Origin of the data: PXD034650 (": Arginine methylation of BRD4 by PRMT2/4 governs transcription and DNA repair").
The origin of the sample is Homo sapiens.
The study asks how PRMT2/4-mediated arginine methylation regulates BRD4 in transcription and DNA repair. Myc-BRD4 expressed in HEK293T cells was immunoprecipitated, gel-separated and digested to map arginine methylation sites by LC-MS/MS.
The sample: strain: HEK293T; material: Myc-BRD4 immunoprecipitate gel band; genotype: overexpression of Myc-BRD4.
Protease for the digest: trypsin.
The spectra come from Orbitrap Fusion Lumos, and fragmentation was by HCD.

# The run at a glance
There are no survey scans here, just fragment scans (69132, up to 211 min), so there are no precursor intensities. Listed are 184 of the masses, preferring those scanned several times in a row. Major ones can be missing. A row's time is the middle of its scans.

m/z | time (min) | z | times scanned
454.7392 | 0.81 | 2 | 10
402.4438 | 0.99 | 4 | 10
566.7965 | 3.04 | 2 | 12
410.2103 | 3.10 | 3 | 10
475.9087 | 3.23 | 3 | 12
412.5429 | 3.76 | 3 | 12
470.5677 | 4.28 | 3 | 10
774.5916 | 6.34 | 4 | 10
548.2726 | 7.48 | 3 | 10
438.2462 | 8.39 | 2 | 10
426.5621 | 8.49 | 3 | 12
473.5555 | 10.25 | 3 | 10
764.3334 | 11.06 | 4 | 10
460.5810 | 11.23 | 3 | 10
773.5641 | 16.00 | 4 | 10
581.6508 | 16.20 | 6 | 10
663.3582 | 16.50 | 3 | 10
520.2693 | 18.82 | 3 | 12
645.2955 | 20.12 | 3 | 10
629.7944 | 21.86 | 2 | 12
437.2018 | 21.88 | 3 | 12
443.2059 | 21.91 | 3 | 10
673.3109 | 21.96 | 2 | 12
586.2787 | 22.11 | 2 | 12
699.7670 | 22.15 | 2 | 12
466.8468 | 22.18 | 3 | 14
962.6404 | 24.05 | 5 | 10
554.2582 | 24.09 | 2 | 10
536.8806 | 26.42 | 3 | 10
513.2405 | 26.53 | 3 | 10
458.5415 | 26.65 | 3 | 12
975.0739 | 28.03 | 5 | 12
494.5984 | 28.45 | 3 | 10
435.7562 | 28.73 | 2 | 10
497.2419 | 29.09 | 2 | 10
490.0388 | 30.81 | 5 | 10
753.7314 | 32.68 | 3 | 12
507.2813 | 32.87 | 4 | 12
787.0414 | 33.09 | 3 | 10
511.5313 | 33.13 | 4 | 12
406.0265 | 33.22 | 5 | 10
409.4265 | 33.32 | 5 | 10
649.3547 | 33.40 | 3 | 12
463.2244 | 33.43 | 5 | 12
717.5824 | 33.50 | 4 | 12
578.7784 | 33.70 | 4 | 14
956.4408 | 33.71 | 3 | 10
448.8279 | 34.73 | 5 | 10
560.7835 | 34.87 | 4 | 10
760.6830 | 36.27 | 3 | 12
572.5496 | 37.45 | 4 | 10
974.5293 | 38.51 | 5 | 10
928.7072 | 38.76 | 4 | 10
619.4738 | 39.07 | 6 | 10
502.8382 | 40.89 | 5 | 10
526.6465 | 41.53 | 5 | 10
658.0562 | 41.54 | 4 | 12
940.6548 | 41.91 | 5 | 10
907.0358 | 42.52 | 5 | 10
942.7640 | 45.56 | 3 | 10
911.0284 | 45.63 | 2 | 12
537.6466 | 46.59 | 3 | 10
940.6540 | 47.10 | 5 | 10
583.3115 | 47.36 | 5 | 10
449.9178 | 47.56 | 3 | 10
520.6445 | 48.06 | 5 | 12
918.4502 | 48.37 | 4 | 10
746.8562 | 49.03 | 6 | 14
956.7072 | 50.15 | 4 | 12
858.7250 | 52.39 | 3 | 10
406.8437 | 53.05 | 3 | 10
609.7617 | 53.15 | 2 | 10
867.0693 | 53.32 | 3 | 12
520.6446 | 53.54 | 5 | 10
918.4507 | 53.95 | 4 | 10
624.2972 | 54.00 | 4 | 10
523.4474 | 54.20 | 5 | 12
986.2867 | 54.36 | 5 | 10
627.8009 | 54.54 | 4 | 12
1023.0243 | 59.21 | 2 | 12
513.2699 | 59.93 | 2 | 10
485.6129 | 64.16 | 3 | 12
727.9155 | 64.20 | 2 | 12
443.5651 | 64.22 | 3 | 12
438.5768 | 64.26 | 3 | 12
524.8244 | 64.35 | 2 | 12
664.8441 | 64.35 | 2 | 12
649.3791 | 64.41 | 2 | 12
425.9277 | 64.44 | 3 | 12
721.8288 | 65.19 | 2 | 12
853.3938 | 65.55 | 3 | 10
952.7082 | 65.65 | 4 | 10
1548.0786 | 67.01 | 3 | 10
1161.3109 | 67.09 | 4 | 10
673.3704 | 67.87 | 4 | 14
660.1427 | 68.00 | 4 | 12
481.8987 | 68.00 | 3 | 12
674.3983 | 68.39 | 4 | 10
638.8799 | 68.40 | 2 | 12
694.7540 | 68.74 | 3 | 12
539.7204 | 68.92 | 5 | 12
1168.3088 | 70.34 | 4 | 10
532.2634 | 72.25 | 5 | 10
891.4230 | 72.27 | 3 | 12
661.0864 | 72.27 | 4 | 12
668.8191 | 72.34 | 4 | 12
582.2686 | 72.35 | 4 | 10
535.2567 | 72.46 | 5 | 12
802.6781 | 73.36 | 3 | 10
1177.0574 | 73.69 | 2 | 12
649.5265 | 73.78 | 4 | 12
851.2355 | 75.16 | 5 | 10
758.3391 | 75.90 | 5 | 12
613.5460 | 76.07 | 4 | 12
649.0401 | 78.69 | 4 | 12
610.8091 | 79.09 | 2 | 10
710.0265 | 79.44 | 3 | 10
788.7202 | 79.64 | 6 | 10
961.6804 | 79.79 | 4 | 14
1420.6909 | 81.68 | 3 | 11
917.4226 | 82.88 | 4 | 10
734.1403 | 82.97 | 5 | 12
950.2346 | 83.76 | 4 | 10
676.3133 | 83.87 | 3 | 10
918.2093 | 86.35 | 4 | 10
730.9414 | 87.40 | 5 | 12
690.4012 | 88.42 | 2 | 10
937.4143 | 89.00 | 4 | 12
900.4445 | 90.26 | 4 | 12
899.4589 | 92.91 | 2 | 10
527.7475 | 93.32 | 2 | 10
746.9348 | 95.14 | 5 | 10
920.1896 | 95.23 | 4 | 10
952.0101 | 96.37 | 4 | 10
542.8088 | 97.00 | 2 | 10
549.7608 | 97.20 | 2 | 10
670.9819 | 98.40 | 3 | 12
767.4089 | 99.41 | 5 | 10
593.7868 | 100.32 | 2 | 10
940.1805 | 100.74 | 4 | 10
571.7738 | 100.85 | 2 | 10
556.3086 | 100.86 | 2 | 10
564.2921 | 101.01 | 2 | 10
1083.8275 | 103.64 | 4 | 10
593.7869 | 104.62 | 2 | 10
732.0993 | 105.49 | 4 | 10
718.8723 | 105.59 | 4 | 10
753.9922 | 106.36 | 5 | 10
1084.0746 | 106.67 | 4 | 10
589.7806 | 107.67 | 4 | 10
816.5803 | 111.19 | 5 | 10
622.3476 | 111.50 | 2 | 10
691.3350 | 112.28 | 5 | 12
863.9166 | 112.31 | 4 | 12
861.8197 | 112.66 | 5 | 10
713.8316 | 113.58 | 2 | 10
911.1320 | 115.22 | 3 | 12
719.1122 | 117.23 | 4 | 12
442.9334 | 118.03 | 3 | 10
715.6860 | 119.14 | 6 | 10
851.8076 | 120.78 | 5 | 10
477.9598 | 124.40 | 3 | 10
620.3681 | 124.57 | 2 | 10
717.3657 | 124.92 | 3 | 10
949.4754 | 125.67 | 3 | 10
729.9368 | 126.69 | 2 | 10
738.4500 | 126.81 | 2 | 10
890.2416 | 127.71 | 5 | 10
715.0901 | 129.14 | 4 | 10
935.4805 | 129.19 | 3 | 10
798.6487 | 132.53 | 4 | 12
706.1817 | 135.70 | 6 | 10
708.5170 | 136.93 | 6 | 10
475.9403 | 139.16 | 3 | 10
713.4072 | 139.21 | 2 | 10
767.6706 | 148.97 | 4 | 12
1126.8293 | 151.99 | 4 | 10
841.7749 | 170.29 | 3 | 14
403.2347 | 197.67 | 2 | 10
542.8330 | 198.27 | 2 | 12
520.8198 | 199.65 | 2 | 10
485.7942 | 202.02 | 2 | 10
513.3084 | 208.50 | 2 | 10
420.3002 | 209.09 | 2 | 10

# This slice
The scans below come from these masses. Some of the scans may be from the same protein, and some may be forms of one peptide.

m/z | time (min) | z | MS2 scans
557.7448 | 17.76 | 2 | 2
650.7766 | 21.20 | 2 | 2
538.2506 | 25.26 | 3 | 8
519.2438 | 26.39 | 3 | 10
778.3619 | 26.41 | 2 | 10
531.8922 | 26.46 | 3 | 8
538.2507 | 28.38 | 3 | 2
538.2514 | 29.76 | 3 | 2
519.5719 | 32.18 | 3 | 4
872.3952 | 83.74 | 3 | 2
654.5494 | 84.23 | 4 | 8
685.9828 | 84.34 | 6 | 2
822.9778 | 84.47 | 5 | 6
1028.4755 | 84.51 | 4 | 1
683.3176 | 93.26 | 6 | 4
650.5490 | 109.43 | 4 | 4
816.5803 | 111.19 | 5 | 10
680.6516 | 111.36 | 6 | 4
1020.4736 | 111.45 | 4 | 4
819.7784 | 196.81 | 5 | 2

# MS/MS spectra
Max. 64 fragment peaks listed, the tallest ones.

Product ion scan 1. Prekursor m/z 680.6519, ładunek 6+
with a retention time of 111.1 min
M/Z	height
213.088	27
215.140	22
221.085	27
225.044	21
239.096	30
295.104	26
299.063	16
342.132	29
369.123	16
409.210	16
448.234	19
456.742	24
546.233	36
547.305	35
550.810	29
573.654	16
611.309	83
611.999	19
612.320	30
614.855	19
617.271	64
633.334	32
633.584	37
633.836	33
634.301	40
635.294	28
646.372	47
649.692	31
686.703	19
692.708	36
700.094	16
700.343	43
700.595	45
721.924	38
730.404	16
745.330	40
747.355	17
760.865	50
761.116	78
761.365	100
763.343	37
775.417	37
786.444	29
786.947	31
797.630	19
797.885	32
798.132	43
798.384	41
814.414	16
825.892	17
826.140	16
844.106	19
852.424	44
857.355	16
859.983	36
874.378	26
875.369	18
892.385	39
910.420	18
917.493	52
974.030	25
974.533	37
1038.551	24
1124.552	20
Explained peaks: 448.234 -> y4 | 456.742 -> y8++ | 546.233 -> b4-H2O | 547.305 -> y5 | 611.309 -> y11++ | 617.271 -> b5-H2O | 646.372 -> y6 | 745.330 -> b6-H2O | 763.343 -> b6 | 775.417 -> y7 | 825.892 -> b14++ | 874.378 -> b7-H2O | 892.385 -> b7 | 1124.552 -> y10
Call: EYRDAQEFGADVRLMFSNC(cam)YKYNPPDHEVVAMAR
Chance of being right: 90%
Close rivals: -
From: Bromodomain-containing protein 4 (BRD4, O60885)

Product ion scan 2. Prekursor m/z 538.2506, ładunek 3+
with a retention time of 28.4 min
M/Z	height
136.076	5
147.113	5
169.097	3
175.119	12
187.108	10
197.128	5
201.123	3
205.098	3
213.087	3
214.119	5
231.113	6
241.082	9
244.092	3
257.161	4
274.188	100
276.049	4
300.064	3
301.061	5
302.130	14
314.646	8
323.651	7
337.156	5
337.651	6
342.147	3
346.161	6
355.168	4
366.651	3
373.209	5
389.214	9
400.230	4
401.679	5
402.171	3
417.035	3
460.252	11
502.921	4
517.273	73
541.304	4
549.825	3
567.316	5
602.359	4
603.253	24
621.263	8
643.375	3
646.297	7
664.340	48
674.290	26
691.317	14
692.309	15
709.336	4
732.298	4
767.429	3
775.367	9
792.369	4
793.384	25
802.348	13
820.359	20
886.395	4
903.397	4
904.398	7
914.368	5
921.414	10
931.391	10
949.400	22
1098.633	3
Explained peaks: 136.076 -> imm. Y | 175.119 -> y1 | 205.098 -> internal FG | 244.092 -> internal GAD | 257.161 -> y2-NH3 | 274.188 -> y2 | 302.130 -> b4-H2O++ | 337.651 -> b5-H2O++ | 389.214 -> y3 | 401.679 -> b6-H2O++ | 402.171 -> b6-NH3++ | 460.252 -> y4 | 517.273 -> y5 | 603.253 -> b4-H2O | 621.263 -> b4 | 664.340 -> y6 | 674.290 -> b5-H2O | 775.367 -> y7-H2O | 792.369 -> a6 | 793.384 -> y7 | 802.348 -> b6-H2O | 820.359 -> b6 | 931.391 -> b7-H2O | 949.400 -> b7
Call: (cam)-EYRDAQEFGADVR
Chance of being right: 55%
Close rivals: EYRD(cam)AQEFGADVR (confidence 10%); E(cam)YRDAQEFGADVR (confidence 10%)
The fragments leave the site open.
From: Bromodomain-containing protein 4 (BRD4, O60885), if the peptide is right

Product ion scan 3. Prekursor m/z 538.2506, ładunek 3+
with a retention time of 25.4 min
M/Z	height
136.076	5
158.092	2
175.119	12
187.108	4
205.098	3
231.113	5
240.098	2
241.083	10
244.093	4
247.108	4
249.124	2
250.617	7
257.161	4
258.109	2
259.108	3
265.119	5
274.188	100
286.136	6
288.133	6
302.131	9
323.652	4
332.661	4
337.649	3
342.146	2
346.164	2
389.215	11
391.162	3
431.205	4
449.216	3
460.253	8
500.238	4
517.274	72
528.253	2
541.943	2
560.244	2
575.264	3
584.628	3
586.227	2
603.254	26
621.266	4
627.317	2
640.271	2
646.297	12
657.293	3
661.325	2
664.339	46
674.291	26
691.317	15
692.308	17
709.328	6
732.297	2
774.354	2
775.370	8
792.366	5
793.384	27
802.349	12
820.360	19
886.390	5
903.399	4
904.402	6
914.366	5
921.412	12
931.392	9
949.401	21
Explained peaks: 136.076 -> imm. Y | 158.092 -> y1-NH3 | 175.119 -> y1 | 205.098 -> internal FG | 240.098 -> internal QE-H2O | 244.093 -> internal D(cam)A | 257.161 -> y2-NH3 | 258.109 -> internal QE | 265.119 -> a2 | 274.188 -> y2 | 302.131 -> b4-H2O++ | 337.649 -> b5-H2O++ | 389.215 -> y3 | 391.162 -> internal FGAD | 431.205 -> b3-H2O | 449.216 -> b3 | 460.253 -> y4 | 517.274 -> y5 | 528.253 -> internal RD(cam)AQ | 603.254 -> b4-H2O | 621.266 -> b4 | 664.339 -> y6 | 674.291 -> b5-H2O | 692.308 -> b5 | 775.370 -> y7-H2O | 792.366 -> a6 | 793.384 -> y7 | 802.349 -> b6-H2O | 820.360 -> b6 | 921.412 -> a7 | 931.392 -> b7-H2O | 949.401 -> b7
Call: EYRD(cam)AQEFGADVR
Chance of being right: 80%
Close rivals: (cam)-EYRDAQEFGADVR (confidence 10%)
The fragments leave the site open.
From: Bromodomain-containing protein 4 (BRD4, O60885)

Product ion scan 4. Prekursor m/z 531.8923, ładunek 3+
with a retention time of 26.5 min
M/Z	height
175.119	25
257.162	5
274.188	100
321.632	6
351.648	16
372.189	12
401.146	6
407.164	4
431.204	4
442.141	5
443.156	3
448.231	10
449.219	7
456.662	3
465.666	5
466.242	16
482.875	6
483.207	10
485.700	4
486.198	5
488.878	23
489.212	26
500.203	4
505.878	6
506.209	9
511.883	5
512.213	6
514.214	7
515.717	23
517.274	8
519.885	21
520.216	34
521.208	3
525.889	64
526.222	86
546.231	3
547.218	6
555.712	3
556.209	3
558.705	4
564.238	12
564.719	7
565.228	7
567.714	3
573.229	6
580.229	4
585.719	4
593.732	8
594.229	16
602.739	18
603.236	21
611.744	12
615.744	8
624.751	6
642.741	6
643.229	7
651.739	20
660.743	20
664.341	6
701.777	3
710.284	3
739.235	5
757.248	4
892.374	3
Explained peaks: 175.119 -> y1 | 257.162 -> y2-NH3 | 274.188 -> y2 | 372.189 -> y3-NH3 | 407.164 -> y7-H2O++ | 431.204 -> b3-H2O | 449.219 -> b3 | 456.662 -> b7-H2O++ | 465.666 -> b7++ | 488.878 -> y12+++ | 489.212 -> y12+++ isotope | 515.717 -> y9++ | 517.274 -> y5 | 525.889 -> precursor-H2O+++ | 526.222 -> precursor-NH3+++ | 546.231 -> b4-H2O | 547.218 -> b4-NH3 | 558.705 -> b9-H2O++ | 564.238 -> b4 | 564.719 -> y10-NH3++ | 567.714 -> b9++ | 573.229 -> y10++ | 594.229 -> b10-H2O++ | 603.236 -> b10++ | 651.739 -> b11-H2O++ | 660.743 -> b11++ | 664.341 -> y6 | 710.284 -> b12++
Call: EYRDAQEFGADVR and a calcium ion in place of two protons (+37.947 Da), position not fixed by the fragments
Chance of being right: 90%
Close rivals: -
From: Bromodomain-containing protein 4 (BRD4, O60885)

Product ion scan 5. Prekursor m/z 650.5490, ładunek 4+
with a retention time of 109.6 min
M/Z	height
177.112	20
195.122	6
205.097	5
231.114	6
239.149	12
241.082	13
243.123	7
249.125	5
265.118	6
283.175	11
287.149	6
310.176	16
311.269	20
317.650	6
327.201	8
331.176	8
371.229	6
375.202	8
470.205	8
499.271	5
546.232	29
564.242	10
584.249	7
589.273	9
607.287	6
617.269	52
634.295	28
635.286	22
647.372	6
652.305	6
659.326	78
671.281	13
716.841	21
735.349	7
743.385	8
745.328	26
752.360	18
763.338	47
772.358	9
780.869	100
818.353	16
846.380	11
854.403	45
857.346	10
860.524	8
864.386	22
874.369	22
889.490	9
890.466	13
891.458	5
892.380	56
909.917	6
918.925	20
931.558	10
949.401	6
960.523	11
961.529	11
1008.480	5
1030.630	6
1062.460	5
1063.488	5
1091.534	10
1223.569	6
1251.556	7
Explained peaks: 205.097 -> internal FG | 265.118 -> a2 | 310.176 -> y2 | 470.205 -> y3 | 546.232 -> b4-H2O | 564.242 -> b4 | 584.249 -> y4 | 617.269 -> b5-H2O | 659.326 -> y10++ | 671.281 -> y5 | 716.841 -> y11++ | 745.328 -> b6-H2O | 752.360 -> y12++ | 763.338 -> b6 | 772.358 -> y13-NH3++ | 780.869 -> y13++ | 818.353 -> y6 | 854.403 -> y14++ | 864.386 -> a7 | 874.369 -> b7-H2O | 892.380 -> b7 | 909.917 -> y15-H2O++ | 918.925 -> y15++ | 949.401 -> y7
Call: EYRDAQEFGADVRLMFSNC(cam)YK
Chance of being right: 99%
Close rivals: -
From: Bromodomain-containing protein 4 (BRD4, O60885)

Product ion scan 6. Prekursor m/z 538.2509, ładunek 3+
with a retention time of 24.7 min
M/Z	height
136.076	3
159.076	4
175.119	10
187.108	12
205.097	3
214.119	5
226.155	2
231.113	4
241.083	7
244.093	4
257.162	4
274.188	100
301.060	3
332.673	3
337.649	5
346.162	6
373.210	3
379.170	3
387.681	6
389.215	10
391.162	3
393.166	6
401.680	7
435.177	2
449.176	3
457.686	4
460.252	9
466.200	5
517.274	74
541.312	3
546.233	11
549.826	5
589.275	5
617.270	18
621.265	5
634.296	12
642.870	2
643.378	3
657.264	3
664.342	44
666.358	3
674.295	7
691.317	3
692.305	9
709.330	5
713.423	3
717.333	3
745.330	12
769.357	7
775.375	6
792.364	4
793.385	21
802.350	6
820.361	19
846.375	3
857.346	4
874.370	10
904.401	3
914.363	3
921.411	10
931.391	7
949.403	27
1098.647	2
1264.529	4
Explained peaks: 136.076 -> imm. Y | 175.119 -> y1 | 205.097 -> internal FG | 244.093 -> internal D(cam)A | 257.162 -> y2-NH3 | 274.188 -> y2 | 332.673 -> y6++ | 337.649 -> b5-H2O++ | 389.215 -> y3 | 391.162 -> internal FGAD | 401.680 -> b6-H2O++ | 460.252 -> y4 | 466.200 -> b7-H2O++ | 517.274 -> y5 | 621.265 -> b4 | 664.342 -> y6 | 674.295 -> b5-H2O | 692.305 -> b5 | 775.375 -> y7-H2O | 792.364 -> a6 | 793.385 -> y7 | 802.350 -> b6-H2O | 820.361 -> b6 | 921.411 -> a7 | 931.391 -> b7-H2O | 949.403 -> b7
Call: EYRD(cam)AQEFGADVR
Chance of being right: 25%
Close rivals: (cam)-EYRDAQEFGADVR (confidence 25%); E(cam)YRDAQEFGADVR (confidence 20%)
The fragments leave the site open.
From: Bromodomain-containing protein 4 (BRD4, O60885), if the peptide is right

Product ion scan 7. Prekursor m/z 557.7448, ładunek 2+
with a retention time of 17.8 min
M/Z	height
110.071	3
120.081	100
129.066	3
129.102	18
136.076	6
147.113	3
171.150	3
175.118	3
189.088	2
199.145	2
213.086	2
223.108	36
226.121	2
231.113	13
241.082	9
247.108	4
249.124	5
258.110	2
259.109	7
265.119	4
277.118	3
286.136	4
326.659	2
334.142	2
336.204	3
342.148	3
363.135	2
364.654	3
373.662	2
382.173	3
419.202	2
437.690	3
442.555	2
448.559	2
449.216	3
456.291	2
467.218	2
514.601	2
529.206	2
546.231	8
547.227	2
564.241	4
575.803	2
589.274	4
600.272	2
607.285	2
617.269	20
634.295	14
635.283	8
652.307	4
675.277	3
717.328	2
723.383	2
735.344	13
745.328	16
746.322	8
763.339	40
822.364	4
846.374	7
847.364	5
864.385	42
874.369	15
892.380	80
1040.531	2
Compared with scan 5, the neutral mass is about 1484.69 Da lighter. The peaks in common include scan 5's b4, b6 and b7.
Explained peaks: 120.081 -> imm. F | 136.076 -> imm. Y | 223.108 -> y2 | 249.124 -> internal EF-CO | 258.110 -> internal QE | 259.109 -> internal EF-H2O | 265.119 -> a2 | 277.118 -> internal EF | 334.142 -> y3-H2O | 373.662 -> b6-NH3++ | 382.173 -> b6++ | 437.690 -> b7-H2O++ | 449.216 -> b3 | 546.231 -> b4-H2O | 564.241 -> b4 | 607.285 -> a5 | 617.269 -> b5-H2O | 635.283 -> b5 | 735.344 -> a6 | 745.328 -> b6-H2O | 763.339 -> b6 | 864.385 -> a7 | 874.369 -> b7-H2O | 892.380 -> b7
Call: EYRDAQEFG
Chance of being right: 99%
Close rivals: -
From: Bromodomain-containing protein 4 (BRD4, O60885)

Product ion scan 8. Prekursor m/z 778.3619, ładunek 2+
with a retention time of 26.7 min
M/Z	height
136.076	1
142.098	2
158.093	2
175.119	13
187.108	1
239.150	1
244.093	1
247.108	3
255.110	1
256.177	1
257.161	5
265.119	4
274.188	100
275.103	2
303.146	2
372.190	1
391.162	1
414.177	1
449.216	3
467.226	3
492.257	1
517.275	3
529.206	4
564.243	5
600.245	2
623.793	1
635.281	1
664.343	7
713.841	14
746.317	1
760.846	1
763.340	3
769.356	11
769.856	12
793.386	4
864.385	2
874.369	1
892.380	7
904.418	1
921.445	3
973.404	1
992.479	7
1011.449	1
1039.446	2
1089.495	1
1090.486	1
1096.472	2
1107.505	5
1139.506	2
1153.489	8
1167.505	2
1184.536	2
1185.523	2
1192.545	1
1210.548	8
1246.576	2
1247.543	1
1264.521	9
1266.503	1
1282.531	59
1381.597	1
Relative to scan 4, this peptide measures about 37.95 Da lighter. Recurring here: that scan's b3, b4, y1, y2, y5 and y6.
Explained peaks: 136.076 -> imm. Y | 158.093 -> y1-NH3 | 175.119 -> y1 | 244.093 -> internal GAD | 256.177 -> y2-H2O | 257.161 -> y2-NH3 | 265.119 -> a2 | 274.188 -> y2 | 275.103 -> b2-H2O | 372.190 -> y3-NH3 | 391.162 -> internal FGAD | 449.216 -> b3 | 517.275 -> y5 | 564.243 -> b4 | 623.793 -> y11-NH3++ | 635.281 -> b5 | 664.343 -> y6 | 713.841 -> y12++ | 746.317 -> b6-NH3 | 763.340 -> b6 | 769.356 -> precursor-H2O++ | 769.856 -> precursor-NH3++ | 793.386 -> y7 | 864.385 -> a7 | 874.369 -> b7-H2O | 892.380 -> b7 | 904.418 -> y8-NH3 | 921.445 -> y8 | 992.479 -> y9 | 1011.449 -> a8 | 1039.446 -> b8 | 1089.495 -> y10-H2O | 1090.486 -> y10-NH3 | 1096.472 -> b9 | 1107.505 -> y10 | 1167.505 -> b10 | 1246.576 -> y11-NH3 | 1264.521 -> b11-H2O | 1282.531 -> b11 | 1381.597 -> b12
Call: EYRDAQEFGADVR
Chance of being right: 99%
Close rivals: -
From: Bromodomain-containing protein 4 (BRD4, O60885)

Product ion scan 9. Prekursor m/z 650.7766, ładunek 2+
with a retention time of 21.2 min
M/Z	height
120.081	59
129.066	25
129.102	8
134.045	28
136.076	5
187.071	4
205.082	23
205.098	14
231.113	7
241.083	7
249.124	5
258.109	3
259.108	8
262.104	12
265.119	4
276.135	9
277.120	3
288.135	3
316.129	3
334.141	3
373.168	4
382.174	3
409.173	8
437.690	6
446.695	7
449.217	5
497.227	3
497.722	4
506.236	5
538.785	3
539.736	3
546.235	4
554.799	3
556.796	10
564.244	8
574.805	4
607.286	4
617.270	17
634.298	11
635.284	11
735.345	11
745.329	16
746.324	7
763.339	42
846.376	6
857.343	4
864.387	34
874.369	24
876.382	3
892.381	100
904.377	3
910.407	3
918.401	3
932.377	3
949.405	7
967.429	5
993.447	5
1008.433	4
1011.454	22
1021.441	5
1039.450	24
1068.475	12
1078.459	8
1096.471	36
Against scan 7, the neutral mass is about 186.06 Da heavier. Recurring here: scan 7's b3, b4, b5, b6, b6++ and b7. Moved by the same mass: scan 7's y2 to 409.173 (y4 here).
Explained peaks: 120.081 -> imm. F | 129.066 -> internal GA | 134.045 -> y1 | 136.076 -> imm. Y | 187.071 -> y2-H2O | 205.082 -> y2 | 205.098 -> internal FG | 249.124 -> internal EF-CO | 258.109 -> internal QE | 259.108 -> internal EF-H2O | 262.104 -> y3 | 265.119 -> a2 | 276.135 -> internal FGA | 277.120 -> internal EF | 316.129 -> internal EFG-H2O | 334.141 -> internal EFG | 373.168 -> b6-H2O++ | 382.174 -> b6++ | 409.173 -> y4 | 437.690 -> b7-H2O++ | 446.695 -> b7++ | 449.217 -> b3 | 506.236 -> internal YRDA | 539.736 -> b9-H2O++ | 546.235 -> b4-H2O | 564.244 -> b4 | 607.286 -> a5 | 617.270 -> b5-H2O | 635.284 -> b5 | 735.345 -> a6 | 745.329 -> b6-H2O | 763.339 -> b6 | 864.387 -> a7 | 874.369 -> b7-H2O | 892.381 -> b7 | 1008.433 -> y9 | 1011.454 -> a8 | 1021.441 -> b8-H2O | 1039.450 -> b8 | 1068.475 -> a9 | 1078.459 -> b9-H2O | 1096.471 -> b9
Call: EYRDAQEFGAD
Chance of being right: 99%
Close rivals: -
From: Bromodomain-containing protein 4 (BRD4, O60885)

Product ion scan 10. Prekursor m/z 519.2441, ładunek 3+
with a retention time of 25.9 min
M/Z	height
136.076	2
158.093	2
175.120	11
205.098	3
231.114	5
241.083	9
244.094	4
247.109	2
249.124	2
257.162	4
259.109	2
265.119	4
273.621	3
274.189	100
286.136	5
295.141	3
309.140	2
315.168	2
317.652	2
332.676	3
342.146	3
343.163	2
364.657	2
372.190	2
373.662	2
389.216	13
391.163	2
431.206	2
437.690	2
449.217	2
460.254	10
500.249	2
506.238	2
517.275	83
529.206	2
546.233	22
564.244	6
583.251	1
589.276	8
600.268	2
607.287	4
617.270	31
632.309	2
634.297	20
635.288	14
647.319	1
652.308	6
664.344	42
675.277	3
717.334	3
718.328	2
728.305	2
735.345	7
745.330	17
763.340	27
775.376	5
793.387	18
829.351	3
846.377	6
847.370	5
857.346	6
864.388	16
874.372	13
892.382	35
The same neutral mass as scan 8, at another charge. The peaks in common include scan 8's b5, b6, b7, y1, y2, y5, y6 and y7.
Explained peaks: 136.076 -> imm. Y | 158.093 -> y1-NH3 | 175.120 -> y1 | 205.098 -> internal FG | 244.094 -> internal GAD | 257.162 -> y2-NH3 | 265.119 -> a2 | 273.621 -> b4-H2O++ | 274.189 -> y2 | 309.140 -> b5-H2O++ | 332.676 -> y6++ | 343.163 -> internal GADV | 372.190 -> y3-NH3 | 373.662 -> b6-NH3++ | 389.216 -> y3 | 391.163 -> internal FGAD | 431.206 -> b3-H2O | 437.690 -> b7-H2O++ | 449.217 -> b3 | 460.254 -> y4 | 500.249 -> y5-NH3 | 506.238 -> internal YRDA | 517.275 -> y5 | 546.233 -> b4-H2O | 564.244 -> b4 | 607.287 -> a5 | 617.270 -> b5-H2O | 632.309 -> y11++ | 635.288 -> b5 | 647.319 -> y6-NH3 | 664.344 -> y6 | 735.345 -> a6 | 745.330 -> b6-H2O | 763.340 -> b6 | 775.376 -> y7-H2O | 793.387 -> y7 | 864.388 -> a7 | 874.372 -> b7-H2O | 892.382 -> b7
Call: EYRDAQEFGADVR
Chance of being right: 99%
Close rivals: -
From: Bromodomain-containing protein 4 (BRD4, O60885)

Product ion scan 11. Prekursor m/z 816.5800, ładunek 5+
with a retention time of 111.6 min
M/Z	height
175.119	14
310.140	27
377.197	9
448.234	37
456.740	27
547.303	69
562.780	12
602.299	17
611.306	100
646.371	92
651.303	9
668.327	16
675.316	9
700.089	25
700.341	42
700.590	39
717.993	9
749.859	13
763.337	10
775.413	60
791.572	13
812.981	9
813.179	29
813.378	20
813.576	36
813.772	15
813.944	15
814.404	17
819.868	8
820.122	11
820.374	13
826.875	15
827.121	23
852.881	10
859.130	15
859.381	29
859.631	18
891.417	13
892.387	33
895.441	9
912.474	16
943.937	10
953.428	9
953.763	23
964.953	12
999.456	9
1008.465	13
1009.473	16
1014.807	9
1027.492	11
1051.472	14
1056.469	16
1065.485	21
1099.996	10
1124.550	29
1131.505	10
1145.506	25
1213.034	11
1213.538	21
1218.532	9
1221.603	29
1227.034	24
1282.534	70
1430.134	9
Same neutral mass as scan 1, at another charge and at about the same time. The peaks in common include that scan's b7, y4, y5, y6, y7, y8++, y10 and y11++.
Explained peaks: 175.119 -> y1 | 310.140 -> internal PPD | 377.197 -> y3 | 448.234 -> y4 | 456.740 -> y8++ | 547.303 -> y5 | 562.780 -> y10++ | 602.299 -> y11-H2O++ | 611.306 -> y11++ | 646.371 -> y6 | 668.327 -> y12++ | 749.859 -> y13++ | 763.337 -> b6 | 775.413 -> y7 | 812.981 -> precursor-H2O^5 | 813.179 -> precursor-NH3^5 | 813.378 -> precursor-NH3^5 isotope | 813.576 -> precursor-NH3^5 2nd isotope | 813.772 -> precursor-NH3^5 3rd isotope | 891.417 -> b15++ | 892.387 -> b7 | 895.441 -> y15++ | 912.474 -> y8 | 953.428 -> b23+++ | 953.763 -> b23+++ isotope | 964.953 -> b16++ | 999.456 -> b17-H2O++ | 1008.465 -> b17++ | 1027.492 -> y9 | 1056.469 -> b26+++ | 1065.485 -> b18++ | 1124.550 -> y10 | 1145.506 -> b19++ | 1218.532 -> b20-NH3++ | 1221.603 -> y11 | 1227.034 -> b20++ | 1282.534 -> b11
Call: EYRDAQEFGADVRLMFSNC(cam)YKYNPPDHEVVAMAR
Chance of being right: 99%
Close rivals: -
From: Bromodomain-containing protein 4 (BRD4, O60885)

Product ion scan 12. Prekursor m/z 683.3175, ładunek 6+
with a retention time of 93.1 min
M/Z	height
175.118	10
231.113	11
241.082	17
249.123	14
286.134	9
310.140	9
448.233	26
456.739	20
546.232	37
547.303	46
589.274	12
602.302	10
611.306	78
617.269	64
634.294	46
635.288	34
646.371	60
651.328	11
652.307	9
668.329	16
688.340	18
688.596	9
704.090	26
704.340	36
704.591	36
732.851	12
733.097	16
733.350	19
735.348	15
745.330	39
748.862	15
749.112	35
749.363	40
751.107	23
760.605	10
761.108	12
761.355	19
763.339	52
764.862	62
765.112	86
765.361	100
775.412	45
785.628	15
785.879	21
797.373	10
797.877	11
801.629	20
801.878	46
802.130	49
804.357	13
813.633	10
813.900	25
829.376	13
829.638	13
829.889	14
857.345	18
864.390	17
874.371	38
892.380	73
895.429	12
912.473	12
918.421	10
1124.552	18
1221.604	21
Against scan 1, the neutral mass is about 15.99 Da heavier. Recurring here: that scan's b7, y4, y5, y6, y7, y8++, y10 and y11++.
Explained peaks: 175.118 -> y1 | 310.140 -> internal PPD | 448.233 -> y4 | 456.739 -> y8++ | 546.232 -> b4-H2O | 547.303 -> y5 | 602.302 -> y11-H2O++ | 611.306 -> y11++ | 617.269 -> b5-H2O | 646.371 -> y6 | 668.329 -> y12++ | 745.330 -> b6-H2O | 763.339 -> b6 | 775.412 -> y7 | 813.900 -> y14++ | 864.390 -> a7 | 874.371 -> b7-H2O | 892.380 -> b7 | 912.473 -> y8 | 1124.552 -> y10 | 1221.604 -> y11
Call: EYRDAQEFGADVRLM(ox)FSNC(cam)YKYNPPDHEVVAMAR
Chance of being right: 90%
Close rivals: -
From: Bromodomain-containing protein 4 (BRD4, O60885)

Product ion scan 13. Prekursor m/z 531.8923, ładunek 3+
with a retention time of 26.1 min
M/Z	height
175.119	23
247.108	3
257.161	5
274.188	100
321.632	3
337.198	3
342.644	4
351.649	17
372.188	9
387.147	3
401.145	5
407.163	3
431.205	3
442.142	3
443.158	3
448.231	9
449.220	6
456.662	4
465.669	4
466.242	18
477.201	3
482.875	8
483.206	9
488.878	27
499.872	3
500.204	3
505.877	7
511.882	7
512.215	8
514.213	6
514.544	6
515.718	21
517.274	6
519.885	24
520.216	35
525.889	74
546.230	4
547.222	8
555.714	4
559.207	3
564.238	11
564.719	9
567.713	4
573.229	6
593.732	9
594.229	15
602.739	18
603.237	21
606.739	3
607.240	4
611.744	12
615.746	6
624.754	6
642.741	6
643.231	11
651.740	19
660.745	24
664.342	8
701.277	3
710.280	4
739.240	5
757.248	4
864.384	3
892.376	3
The same precursor as scan 4 and at about the same time. The peaks in common include scan 4's b12++, y1, y2, y5, y6, y9++, y10++ and y12+++.
Explained peaks: 175.119 -> y1 | 257.161 -> y2-NH3 | 274.188 -> y2 | 372.188 -> y3-NH3 | 407.163 -> y7-H2O++ | 431.205 -> b3-H2O | 449.220 -> b3 | 456.662 -> b7-H2O++ | 465.669 -> b7++ | 488.878 -> y12+++ | 515.718 -> y9++ | 517.274 -> y5 | 525.889 -> precursor-H2O+++ | 546.230 -> b4-H2O | 564.238 -> b4 | 564.719 -> y10-NH3++ | 567.713 -> b9++ | 573.229 -> y10++ | 594.229 -> b10-H2O++ | 603.237 -> b10++ | 651.740 -> b11-H2O++ | 660.745 -> b11++ | 664.342 -> y6 | 701.277 -> b12-H2O++ | 710.280 -> b12++
Call: EYRDAQEFGADVR plus a calcium ion in place of two protons (+37.947 Da), site not determined
Chance of being right: 90%
Close rivals: -
From: Bromodomain-containing protein 4 (BRD4, O60885)

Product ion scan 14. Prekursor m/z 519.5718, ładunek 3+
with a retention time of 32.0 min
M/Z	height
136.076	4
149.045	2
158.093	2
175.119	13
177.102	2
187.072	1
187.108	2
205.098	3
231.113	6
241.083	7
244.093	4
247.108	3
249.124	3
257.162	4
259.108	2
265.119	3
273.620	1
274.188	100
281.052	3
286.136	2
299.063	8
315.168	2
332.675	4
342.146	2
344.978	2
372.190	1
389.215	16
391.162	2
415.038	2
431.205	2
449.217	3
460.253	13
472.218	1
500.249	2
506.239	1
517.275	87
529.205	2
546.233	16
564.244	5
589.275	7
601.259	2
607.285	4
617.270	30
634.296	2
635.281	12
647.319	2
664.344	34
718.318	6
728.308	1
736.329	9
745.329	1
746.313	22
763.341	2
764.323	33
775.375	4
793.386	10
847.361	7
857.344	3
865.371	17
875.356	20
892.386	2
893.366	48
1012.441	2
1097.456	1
Relative to scan 10, the neutral mass is about 0.98 Da heavier. The peaks in common include scan 10's y1, y2, y3, y4, y5, y6, y6++ and y7. Moved by the same mass: scan 10's b6 to 764.323, b7 to 893.366.
Explained peaks: 136.076 -> imm. Y | 158.093 -> y1-NH3 | 175.119 -> y1 | 177.102 -> internal FG-CO | 187.072 -> internal DA | 205.098 -> internal FG | 244.093 -> internal GAD | 257.162 -> y2-NH3 | 265.119 -> a2 | 273.620 -> b4-H2O++ | 274.188 -> y2 | 332.675 -> y6++ | 372.190 -> y3-NH3 | 389.215 -> y3 | 391.162 -> internal FGAD | 431.205 -> b3-H2O | 449.217 -> b3 | 460.253 -> y4 | 472.218 -> internal RDAQ(deam) | 500.249 -> y5-NH3 | 506.239 -> internal YRDA | 517.275 -> y5 | 546.233 -> b4-H2O | 564.244 -> b4 | 607.285 -> a5 | 617.270 -> b5-H2O | 635.281 -> b5 | 647.319 -> y6-NH3 | 664.344 -> y6 | 736.329 -> a6 | 746.313 -> b6-H2O | 764.323 -> b6 | 775.375 -> y7-H2O | 793.386 -> y7 | 865.371 -> a7 | 875.356 -> b7-H2O | 893.366 -> b7 | 1097.456 -> b9
Call: EYRDAQ(deam)EFGADVR
Chance of being right: 99%
Close rivals: -
From: Bromodomain-containing protein 4 (BRD4, O60885)

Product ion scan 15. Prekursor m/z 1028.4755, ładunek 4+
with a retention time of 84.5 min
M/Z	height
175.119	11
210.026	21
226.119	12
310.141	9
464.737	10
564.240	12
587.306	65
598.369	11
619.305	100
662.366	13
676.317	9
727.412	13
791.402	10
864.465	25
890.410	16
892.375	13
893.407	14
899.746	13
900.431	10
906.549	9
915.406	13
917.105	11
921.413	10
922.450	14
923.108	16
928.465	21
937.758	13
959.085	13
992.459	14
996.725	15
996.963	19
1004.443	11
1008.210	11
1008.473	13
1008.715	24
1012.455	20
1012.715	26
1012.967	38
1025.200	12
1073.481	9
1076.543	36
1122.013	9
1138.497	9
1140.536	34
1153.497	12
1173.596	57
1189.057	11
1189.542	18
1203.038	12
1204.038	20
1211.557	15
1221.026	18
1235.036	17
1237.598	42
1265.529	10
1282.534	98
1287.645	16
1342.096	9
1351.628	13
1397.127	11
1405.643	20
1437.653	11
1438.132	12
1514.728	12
Compared with scan 12, this peptide measures about 16.01 Da heavier. Recurring here: scan 12's b7 and y1. Shifted by that mass, divided by the ion's charge: scan 12's y6 to 662.366, y8 to 928.465, y8++ to 464.737, y11 to 1237.598, y11++ to 619.305.
Explained peaks: 175.119 -> y1 | 310.141 -> internal PPD | 464.737 -> y8++ | 564.240 -> b4 | 587.306 -> y11-CH4SO++ | 598.369 -> y6-CH4SO | 619.305 -> y11++ | 662.366 -> y6 | 676.317 -> y12++ | 727.412 -> y7-CH4SO | 791.402 -> y7 | 864.465 -> y8-CH4SO | 890.410 -> b15-H2O++ | 892.375 -> b7 | 928.465 -> y8 | 1073.481 -> b18++ | 1076.543 -> y10-CH4SO | 1140.536 -> y10 | 1153.497 -> b19++ | 1173.596 -> y11-CH4SO | 1235.036 -> b20++ | 1237.598 -> y11 | 1265.529 -> b11-NH3 | 1282.534 -> b11 | 1287.645 -> y12-CH4SO | 1351.628 -> y12 | 1437.653 -> b23++ | 1514.728 -> y13
Call: EYRDAQEFGADVRLM(ox)FSNC(cam)YKYNPPDHEVVAM(ox)AR
Chance of being right: 90%
Close rivals: -
From: Bromodomain-containing protein 4 (BRD4, O60885)

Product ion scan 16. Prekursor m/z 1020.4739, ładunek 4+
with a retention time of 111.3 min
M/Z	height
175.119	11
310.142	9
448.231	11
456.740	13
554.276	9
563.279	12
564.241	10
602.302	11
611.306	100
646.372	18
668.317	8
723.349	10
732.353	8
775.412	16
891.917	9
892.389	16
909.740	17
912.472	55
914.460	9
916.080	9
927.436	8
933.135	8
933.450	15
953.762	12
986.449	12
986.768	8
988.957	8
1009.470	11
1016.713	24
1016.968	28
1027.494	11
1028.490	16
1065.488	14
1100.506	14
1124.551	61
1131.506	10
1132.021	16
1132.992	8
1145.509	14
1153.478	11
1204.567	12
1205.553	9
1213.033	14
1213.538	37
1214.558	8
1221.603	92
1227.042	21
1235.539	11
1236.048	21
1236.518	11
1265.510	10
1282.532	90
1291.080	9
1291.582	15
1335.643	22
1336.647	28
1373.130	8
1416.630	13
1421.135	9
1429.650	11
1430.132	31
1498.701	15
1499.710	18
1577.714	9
Same neutral mass as scan 1, in a different charge state and at about the same time. Shared peaks include that scan's b7, y4, y6, y7, y8++, y10 and y11++.
Explained peaks: 175.119 -> y1 | 310.142 -> internal PPD | 448.231 -> y4 | 456.740 -> y8++ | 564.241 -> b4 | 602.302 -> y11-H2O++ | 611.306 -> y11++ | 646.372 -> y6 | 668.317 -> y12++ | 775.412 -> y7 | 892.389 -> b7 | 912.472 -> y8 | 1027.494 -> y9 | 1065.488 -> b18++ | 1124.551 -> y10 | 1145.509 -> b19++ | 1204.567 -> y11-NH3 | 1221.603 -> y11 | 1227.042 -> b20++ | 1265.510 -> b11-NH3 | 1282.532 -> b11 | 1291.080 -> b21++ | 1291.582 -> b21++ isotope | 1335.643 -> y12 | 1336.647 -> y12 isotope | 1421.135 -> b23-NH3++ | 1429.650 -> b23++ | 1498.701 -> y13 | 1499.710 -> y13 isotope
Call: EYRDAQEFGADVRLMFSNC(cam)YKYNPPDHEVVAMAR
Chance of being right: 90%
Close rivals: -
From: Bromodomain-containing protein 4 (BRD4, O60885)

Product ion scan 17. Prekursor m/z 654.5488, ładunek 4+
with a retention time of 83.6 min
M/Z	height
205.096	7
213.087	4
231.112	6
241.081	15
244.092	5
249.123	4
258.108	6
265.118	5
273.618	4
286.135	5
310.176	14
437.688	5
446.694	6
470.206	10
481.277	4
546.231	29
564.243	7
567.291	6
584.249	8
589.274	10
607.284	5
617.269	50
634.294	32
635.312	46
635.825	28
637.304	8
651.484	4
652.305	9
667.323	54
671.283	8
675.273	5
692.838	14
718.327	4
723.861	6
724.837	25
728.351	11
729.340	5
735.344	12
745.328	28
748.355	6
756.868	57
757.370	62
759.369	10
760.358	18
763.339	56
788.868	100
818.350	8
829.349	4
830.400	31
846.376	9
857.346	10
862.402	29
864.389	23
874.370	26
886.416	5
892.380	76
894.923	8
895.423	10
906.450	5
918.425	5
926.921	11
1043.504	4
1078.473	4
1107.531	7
Compared with scan 5, this peptide measures about 16.00 Da heavier. The peaks in common include scan 5's b4, b6, b7, y2, y3, y4, y5 and y6. Shifted by that mass, divided by the ion's charge: that scan's y10++ to 667.323, y11++ to 724.837, y12++ to 760.358, y13++ to 788.868, y14++ to 862.402.
Explained peaks: 205.096 -> internal FG | 244.092 -> internal GAD | 258.108 -> internal QE | 265.118 -> a2 | 273.618 -> b4-H2O++ | 310.176 -> y2 | 437.688 -> b7-H2O++ | 446.694 -> b7++ | 470.206 -> y3 | 546.231 -> b4-H2O | 564.243 -> b4 | 584.249 -> y4 | 617.269 -> b5-H2O | 667.323 -> y10++ | 671.283 -> y5 | 692.838 -> y11-CH4SO++ | 724.837 -> y11++ | 735.344 -> a6 | 745.328 -> b6-H2O | 756.868 -> y13-CH4SO++ | 757.370 -> y13-CH4SO++ isotope | 760.358 -> y12++ | 763.339 -> b6 | 788.868 -> y13++ | 818.350 -> y6 | 830.400 -> y14-CH4SO++ | 862.402 -> y14++ | 864.389 -> a7 | 874.370 -> b7-H2O | 892.380 -> b7 | 894.923 -> y15-CH4SO++ | 895.423 -> y15-CH4SO++ isotope | 926.921 -> y15++ | 1078.473 -> y8
Call: EYRDAQEFGADVRLM(ox)FSNC(cam)YK
Chance of being right: 99%
Close rivals: -
From: Bromodomain-containing protein 4 (BRD4, O60885)

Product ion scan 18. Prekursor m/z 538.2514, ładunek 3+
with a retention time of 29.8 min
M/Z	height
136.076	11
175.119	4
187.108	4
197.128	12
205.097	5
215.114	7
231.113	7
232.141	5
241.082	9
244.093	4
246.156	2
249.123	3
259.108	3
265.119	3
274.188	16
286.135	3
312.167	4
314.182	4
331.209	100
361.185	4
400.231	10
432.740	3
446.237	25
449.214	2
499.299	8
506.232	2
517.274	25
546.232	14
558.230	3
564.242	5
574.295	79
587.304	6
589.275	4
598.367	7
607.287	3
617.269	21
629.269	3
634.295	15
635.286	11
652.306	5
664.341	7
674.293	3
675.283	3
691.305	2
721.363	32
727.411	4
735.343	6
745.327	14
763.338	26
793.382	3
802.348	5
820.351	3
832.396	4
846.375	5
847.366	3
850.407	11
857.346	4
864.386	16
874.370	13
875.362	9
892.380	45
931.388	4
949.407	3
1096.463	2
Explained peaks: none made
Call: no reliable match

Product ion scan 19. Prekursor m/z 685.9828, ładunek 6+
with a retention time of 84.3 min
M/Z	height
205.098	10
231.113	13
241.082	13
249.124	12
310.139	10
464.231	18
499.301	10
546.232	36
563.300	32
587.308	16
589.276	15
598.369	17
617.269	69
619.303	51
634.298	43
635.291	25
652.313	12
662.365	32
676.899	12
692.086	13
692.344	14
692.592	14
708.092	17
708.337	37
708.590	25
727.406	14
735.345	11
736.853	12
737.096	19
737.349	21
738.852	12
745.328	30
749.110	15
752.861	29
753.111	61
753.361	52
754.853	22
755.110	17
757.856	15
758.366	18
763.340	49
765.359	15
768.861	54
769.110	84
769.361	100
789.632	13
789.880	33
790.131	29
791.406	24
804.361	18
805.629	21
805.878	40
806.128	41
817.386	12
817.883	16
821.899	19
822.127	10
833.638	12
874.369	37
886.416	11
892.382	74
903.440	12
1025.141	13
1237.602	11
Same neutral mass as scan 15, in a different charge state and at about the same time. The peaks in common include scan 15's b7, y6, y7, y11 and y11++.
Explained peaks: 310.139 -> internal PPD | 464.231 -> y4 | 499.301 -> y5-CH4SO | 546.232 -> b4-H2O | 563.300 -> y5 | 587.308 -> y11-CH4SO++ | 598.369 -> y6-CH4SO | 617.269 -> b5-H2O | 619.303 -> y11++ | 635.291 -> b5 | 662.365 -> y6 | 735.345 -> a6 | 745.328 -> b6-H2O | 757.856 -> y13++ | 763.340 -> b6 | 769.361 -> b13++ | 791.406 -> y7 | 817.386 -> b14-NH3++ | 817.883 -> b14-NH3++ isotope | 821.899 -> y14++ | 874.369 -> b7-H2O | 892.382 -> b7 | 903.440 -> y15++ | 1237.602 -> y11
Call: EYRDAQEFGADVRLM(ox)FSNC(cam)YKYNPPDHEVVAM(ox)AR
Chance of being right: 90%
Close rivals: -
From: Bromodomain-containing protein 4 (BRD4, O60885)

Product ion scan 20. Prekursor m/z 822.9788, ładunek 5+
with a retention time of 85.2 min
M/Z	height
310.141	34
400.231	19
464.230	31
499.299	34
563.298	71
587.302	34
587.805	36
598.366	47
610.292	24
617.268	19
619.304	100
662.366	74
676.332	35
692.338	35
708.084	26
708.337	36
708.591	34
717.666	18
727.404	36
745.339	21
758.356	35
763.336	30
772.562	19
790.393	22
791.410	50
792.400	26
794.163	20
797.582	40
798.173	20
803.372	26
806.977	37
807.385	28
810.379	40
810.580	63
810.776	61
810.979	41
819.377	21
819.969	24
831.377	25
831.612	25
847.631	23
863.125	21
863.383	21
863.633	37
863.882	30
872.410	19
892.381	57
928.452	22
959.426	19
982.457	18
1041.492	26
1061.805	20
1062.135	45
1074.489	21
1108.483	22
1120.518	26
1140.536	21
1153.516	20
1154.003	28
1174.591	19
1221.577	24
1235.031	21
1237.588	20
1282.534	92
The same neutral mass as scan 19, at another charge. Shared peaks include scan 19's b6, b7, y4, y5, y6, y7, y11 and y11++.
Explained peaks: 310.141 -> internal PPD | 400.231 -> y4-CH4SO | 464.230 -> y4 | 499.299 -> y5-CH4SO | 563.298 -> y5 | 587.302 -> y11-CH4SO++ | 587.805 -> y11-CH4SO++ isotope | 598.366 -> y6-CH4SO | 610.292 -> y11-H2O++ | 617.268 -> b5-H2O | 619.304 -> y11++ | 662.366 -> y6 | 676.332 -> y12++ | 745.339 -> b6-H2O | 763.336 -> b6 | 791.410 -> y7 | 819.377 -> precursor-H2O^5 | 892.381 -> b7 | 1061.805 -> b26+++ | 1062.135 -> b26+++ isotope | 1140.536 -> y10 | 1153.516 -> b19++ | 1235.031 -> b20++ | 1237.588 -> y11 | 1282.534 -> b11
Call: EYRDAQEFGADVRLM(ox)FSNC(cam)YKYNPPDHEVVAM(ox)AR
Chance of being right: 90%
Close rivals: -
From: Bromodomain-containing protein 4 (BRD4, O60885)

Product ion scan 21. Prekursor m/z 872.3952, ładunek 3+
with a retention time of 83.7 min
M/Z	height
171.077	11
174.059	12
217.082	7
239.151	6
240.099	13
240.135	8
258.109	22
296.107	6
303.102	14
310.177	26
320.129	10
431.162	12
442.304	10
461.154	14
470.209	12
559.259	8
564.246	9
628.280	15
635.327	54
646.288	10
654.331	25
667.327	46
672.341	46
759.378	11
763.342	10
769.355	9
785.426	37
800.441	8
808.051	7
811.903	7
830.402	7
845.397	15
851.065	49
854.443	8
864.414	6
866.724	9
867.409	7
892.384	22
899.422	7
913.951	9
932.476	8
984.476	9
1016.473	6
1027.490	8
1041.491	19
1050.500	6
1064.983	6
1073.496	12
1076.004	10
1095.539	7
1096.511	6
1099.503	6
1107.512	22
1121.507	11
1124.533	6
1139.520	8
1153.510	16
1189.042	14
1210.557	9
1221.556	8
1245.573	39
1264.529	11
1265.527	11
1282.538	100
Same neutral mass as scan 17, in a different charge state and at about the same time. Recurring here: scan 17's b4, b6, b7, y2, y3 and y10++.
Explained peaks: 310.177 -> y2 | 470.209 -> y3 | 564.246 -> b4 | 635.327 -> y10-CH4SO++ | 667.327 -> y10++ | 763.342 -> b6 | 769.355 -> b13++ | 851.065 -> precursor-CH4SO+++ | 866.724 -> precursor-NH3+++ | 892.384 -> b7 | 899.422 -> b15++ | 1016.473 -> b17++ | 1064.983 -> b18-NH3++ | 1073.496 -> b18++ | 1153.510 -> b19++ | 1264.529 -> b11-H2O | 1265.527 -> b11-NH3 | 1282.538 -> b11
Call: EYRDAQEFGADVRLM(ox)FSNC(cam)YK
Chance of being right: 90%
Close rivals: -
From: Bromodomain-containing protein 4 (BRD4, O60885)

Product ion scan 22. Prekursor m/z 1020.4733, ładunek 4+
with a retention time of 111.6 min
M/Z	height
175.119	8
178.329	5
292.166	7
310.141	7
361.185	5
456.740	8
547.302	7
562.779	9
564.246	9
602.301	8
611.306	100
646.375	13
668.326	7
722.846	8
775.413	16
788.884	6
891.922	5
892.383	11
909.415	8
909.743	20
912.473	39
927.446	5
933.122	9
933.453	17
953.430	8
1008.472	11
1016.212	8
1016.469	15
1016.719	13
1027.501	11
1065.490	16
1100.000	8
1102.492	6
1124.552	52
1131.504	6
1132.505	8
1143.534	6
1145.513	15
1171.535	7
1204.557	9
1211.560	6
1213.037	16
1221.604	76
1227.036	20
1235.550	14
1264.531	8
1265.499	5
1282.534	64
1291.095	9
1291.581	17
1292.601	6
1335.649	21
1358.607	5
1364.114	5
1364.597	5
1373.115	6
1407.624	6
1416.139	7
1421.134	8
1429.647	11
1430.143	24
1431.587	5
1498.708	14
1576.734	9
The same neutral mass as scan 11, in a different charge state and at about the same time. The peaks in common include scan 11's y8, y8++, y9, y10, y10++, y11, y11++ and y12++.
Explained peaks: 175.119 -> y1 | 292.166 -> internal YK | 310.141 -> internal PPD | 456.740 -> y8++ | 547.302 -> y5 | 562.779 -> y10++ | 564.246 -> b4 | 602.301 -> y11-H2O++ | 611.306 -> y11++ | 646.375 -> y6 | 668.326 -> y12++ | 775.413 -> y7 | 892.383 -> b7 | 912.473 -> y8 | 933.122 -> y23+++ | 933.453 -> y23+++ isotope | 953.430 -> b23+++ | 1008.472 -> b17++ | 1016.212 -> precursor-NH3++++ | 1016.469 -> precursor-NH3++++ isotope | 1016.719 -> precursor-NH3++++ 2nd isotope | 1027.501 -> y9 | 1065.490 -> b18++ | 1124.552 -> y10 | 1145.513 -> b19++ | 1221.604 -> y11 | 1227.036 -> b20++ | 1264.531 -> b11-H2O | 1265.499 -> b11-NH3 | 1282.534 -> b11 | 1291.095 -> b21++ | 1335.649 -> y12 | 1364.114 -> b22-NH3++ | 1421.134 -> b23-NH3++ | 1429.647 -> b23++ | 1430.143 -> b23++ isotope | 1498.708 -> y13
Call: EYRDAQEFGADVRLMFSNC(cam)YKYNPPDHEVVAMAR
Chance of being right: 99%
Close rivals: -
From: Bromodomain-containing protein 4 (BRD4, O60885)

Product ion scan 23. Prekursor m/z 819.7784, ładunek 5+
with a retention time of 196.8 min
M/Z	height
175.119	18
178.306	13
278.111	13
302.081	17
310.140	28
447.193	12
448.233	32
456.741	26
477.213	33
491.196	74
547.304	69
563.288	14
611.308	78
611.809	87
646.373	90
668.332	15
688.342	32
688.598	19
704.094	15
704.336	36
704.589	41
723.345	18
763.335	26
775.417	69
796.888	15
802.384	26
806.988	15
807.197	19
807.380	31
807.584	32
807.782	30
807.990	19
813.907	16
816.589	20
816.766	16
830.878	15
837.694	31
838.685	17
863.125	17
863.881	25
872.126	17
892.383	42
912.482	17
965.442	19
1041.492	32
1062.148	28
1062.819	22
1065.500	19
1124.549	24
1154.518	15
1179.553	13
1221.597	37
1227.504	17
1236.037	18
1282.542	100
Same neutral mass as scan 12, in a different charge state, but 104 min later. Recurring here: scan 12's y7, y8, y8++, y10, y11, y11++, y12++ and y14++.
Explained peaks: 175.119 -> y1 | 310.140 -> internal PPD | 448.233 -> y4 | 456.741 -> y8++ | 547.304 -> y5 | 611.308 -> y11++ | 611.809 -> y11++ isotope | 646.373 -> y6 | 668.332 -> y12++ | 763.335 -> b6 | 775.417 -> y7 | 813.907 -> y14++ | 892.383 -> b7 | 912.482 -> y8 | 1124.549 -> y10 | 1221.597 -> y11 | 1282.542 -> b11
Call: EYRDAQEFGADVRLM(ox)FSNC(cam)YKYNPPDHEVVAMAR
Chance of being right: 90%
Close rivals: -
From: Bromodomain-containing protein 4 (BRD4, O60885)

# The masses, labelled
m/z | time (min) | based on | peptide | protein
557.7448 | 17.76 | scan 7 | EYRDAQEFG | BRD4
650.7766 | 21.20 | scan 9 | EYRDAQEFGAD | BRD4
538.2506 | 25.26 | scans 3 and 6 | EYRD(cam)AQEFGADVR (site uncertain) | BRD4
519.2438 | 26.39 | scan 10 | EYRDAQEFGADVR | BRD4
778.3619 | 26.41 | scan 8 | EYRDAQEFGADVR | BRD4
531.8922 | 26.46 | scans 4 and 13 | EYRDAQEFGADVR and a calcium ion in place of two protons (+37.947 Da), position not fixed by the fragments | BRD4
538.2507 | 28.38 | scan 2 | (cam)-EYRDAQEFGADVR (uncertain) | BRD4, if the peptide is right
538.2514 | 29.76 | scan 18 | no label | -
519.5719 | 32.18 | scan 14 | EYRDAQ(deam)EFGADVR | BRD4
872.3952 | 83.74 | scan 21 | EYRDAQEFGADVRLM(ox)FSNC(cam)YK | BRD4
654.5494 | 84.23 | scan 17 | EYRDAQEFGADVRLM(ox)FSNC(cam)YK | BRD4
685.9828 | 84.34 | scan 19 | EYRDAQEFGADVRLM(ox)FSNC(cam)YKYNPPDHEVVAM(ox)AR | BRD4
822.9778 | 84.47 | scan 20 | EYRDAQEFGADVRLM(ox)FSNC(cam)YKYNPPDHEVVAM(ox)AR | BRD4
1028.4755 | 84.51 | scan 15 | EYRDAQEFGADVRLM(ox)FSNC(cam)YKYNPPDHEVVAM(ox)AR | BRD4
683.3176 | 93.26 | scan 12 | EYRDAQEFGADVRLM(ox)FSNC(cam)YKYNPPDHEVVAMAR | BRD4
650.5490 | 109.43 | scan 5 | EYRDAQEFGADVRLMFSNC(cam)YK | BRD4
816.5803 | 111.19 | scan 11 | EYRDAQEFGADVRLMFSNC(cam)YKYNPPDHEVVAMAR | BRD4
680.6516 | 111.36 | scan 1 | EYRDAQEFGADVRLMFSNC(cam)YKYNPPDHEVVAMAR | BRD4
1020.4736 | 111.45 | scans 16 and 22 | EYRDAQEFGADVRLMFSNC(cam)YKYNPPDHEVVAMAR | BRD4
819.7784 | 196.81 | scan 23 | EYRDAQEFGADVRLM(ox)FSNC(cam)YKYNPPDHEVVAMAR | BRD4

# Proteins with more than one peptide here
- Scans 1, 3, 4, 5, 7, 8, 9, 10, 11, 12, 13, 14, 15, 16, 17, 19, 20, 21, 22 and 23: 5 peptides of Bromodomain-containing protein 4 (BRD4, O60885). These scans cover residues 411-444 of its 1362 residues. Scans 2 and 6 may belong here too.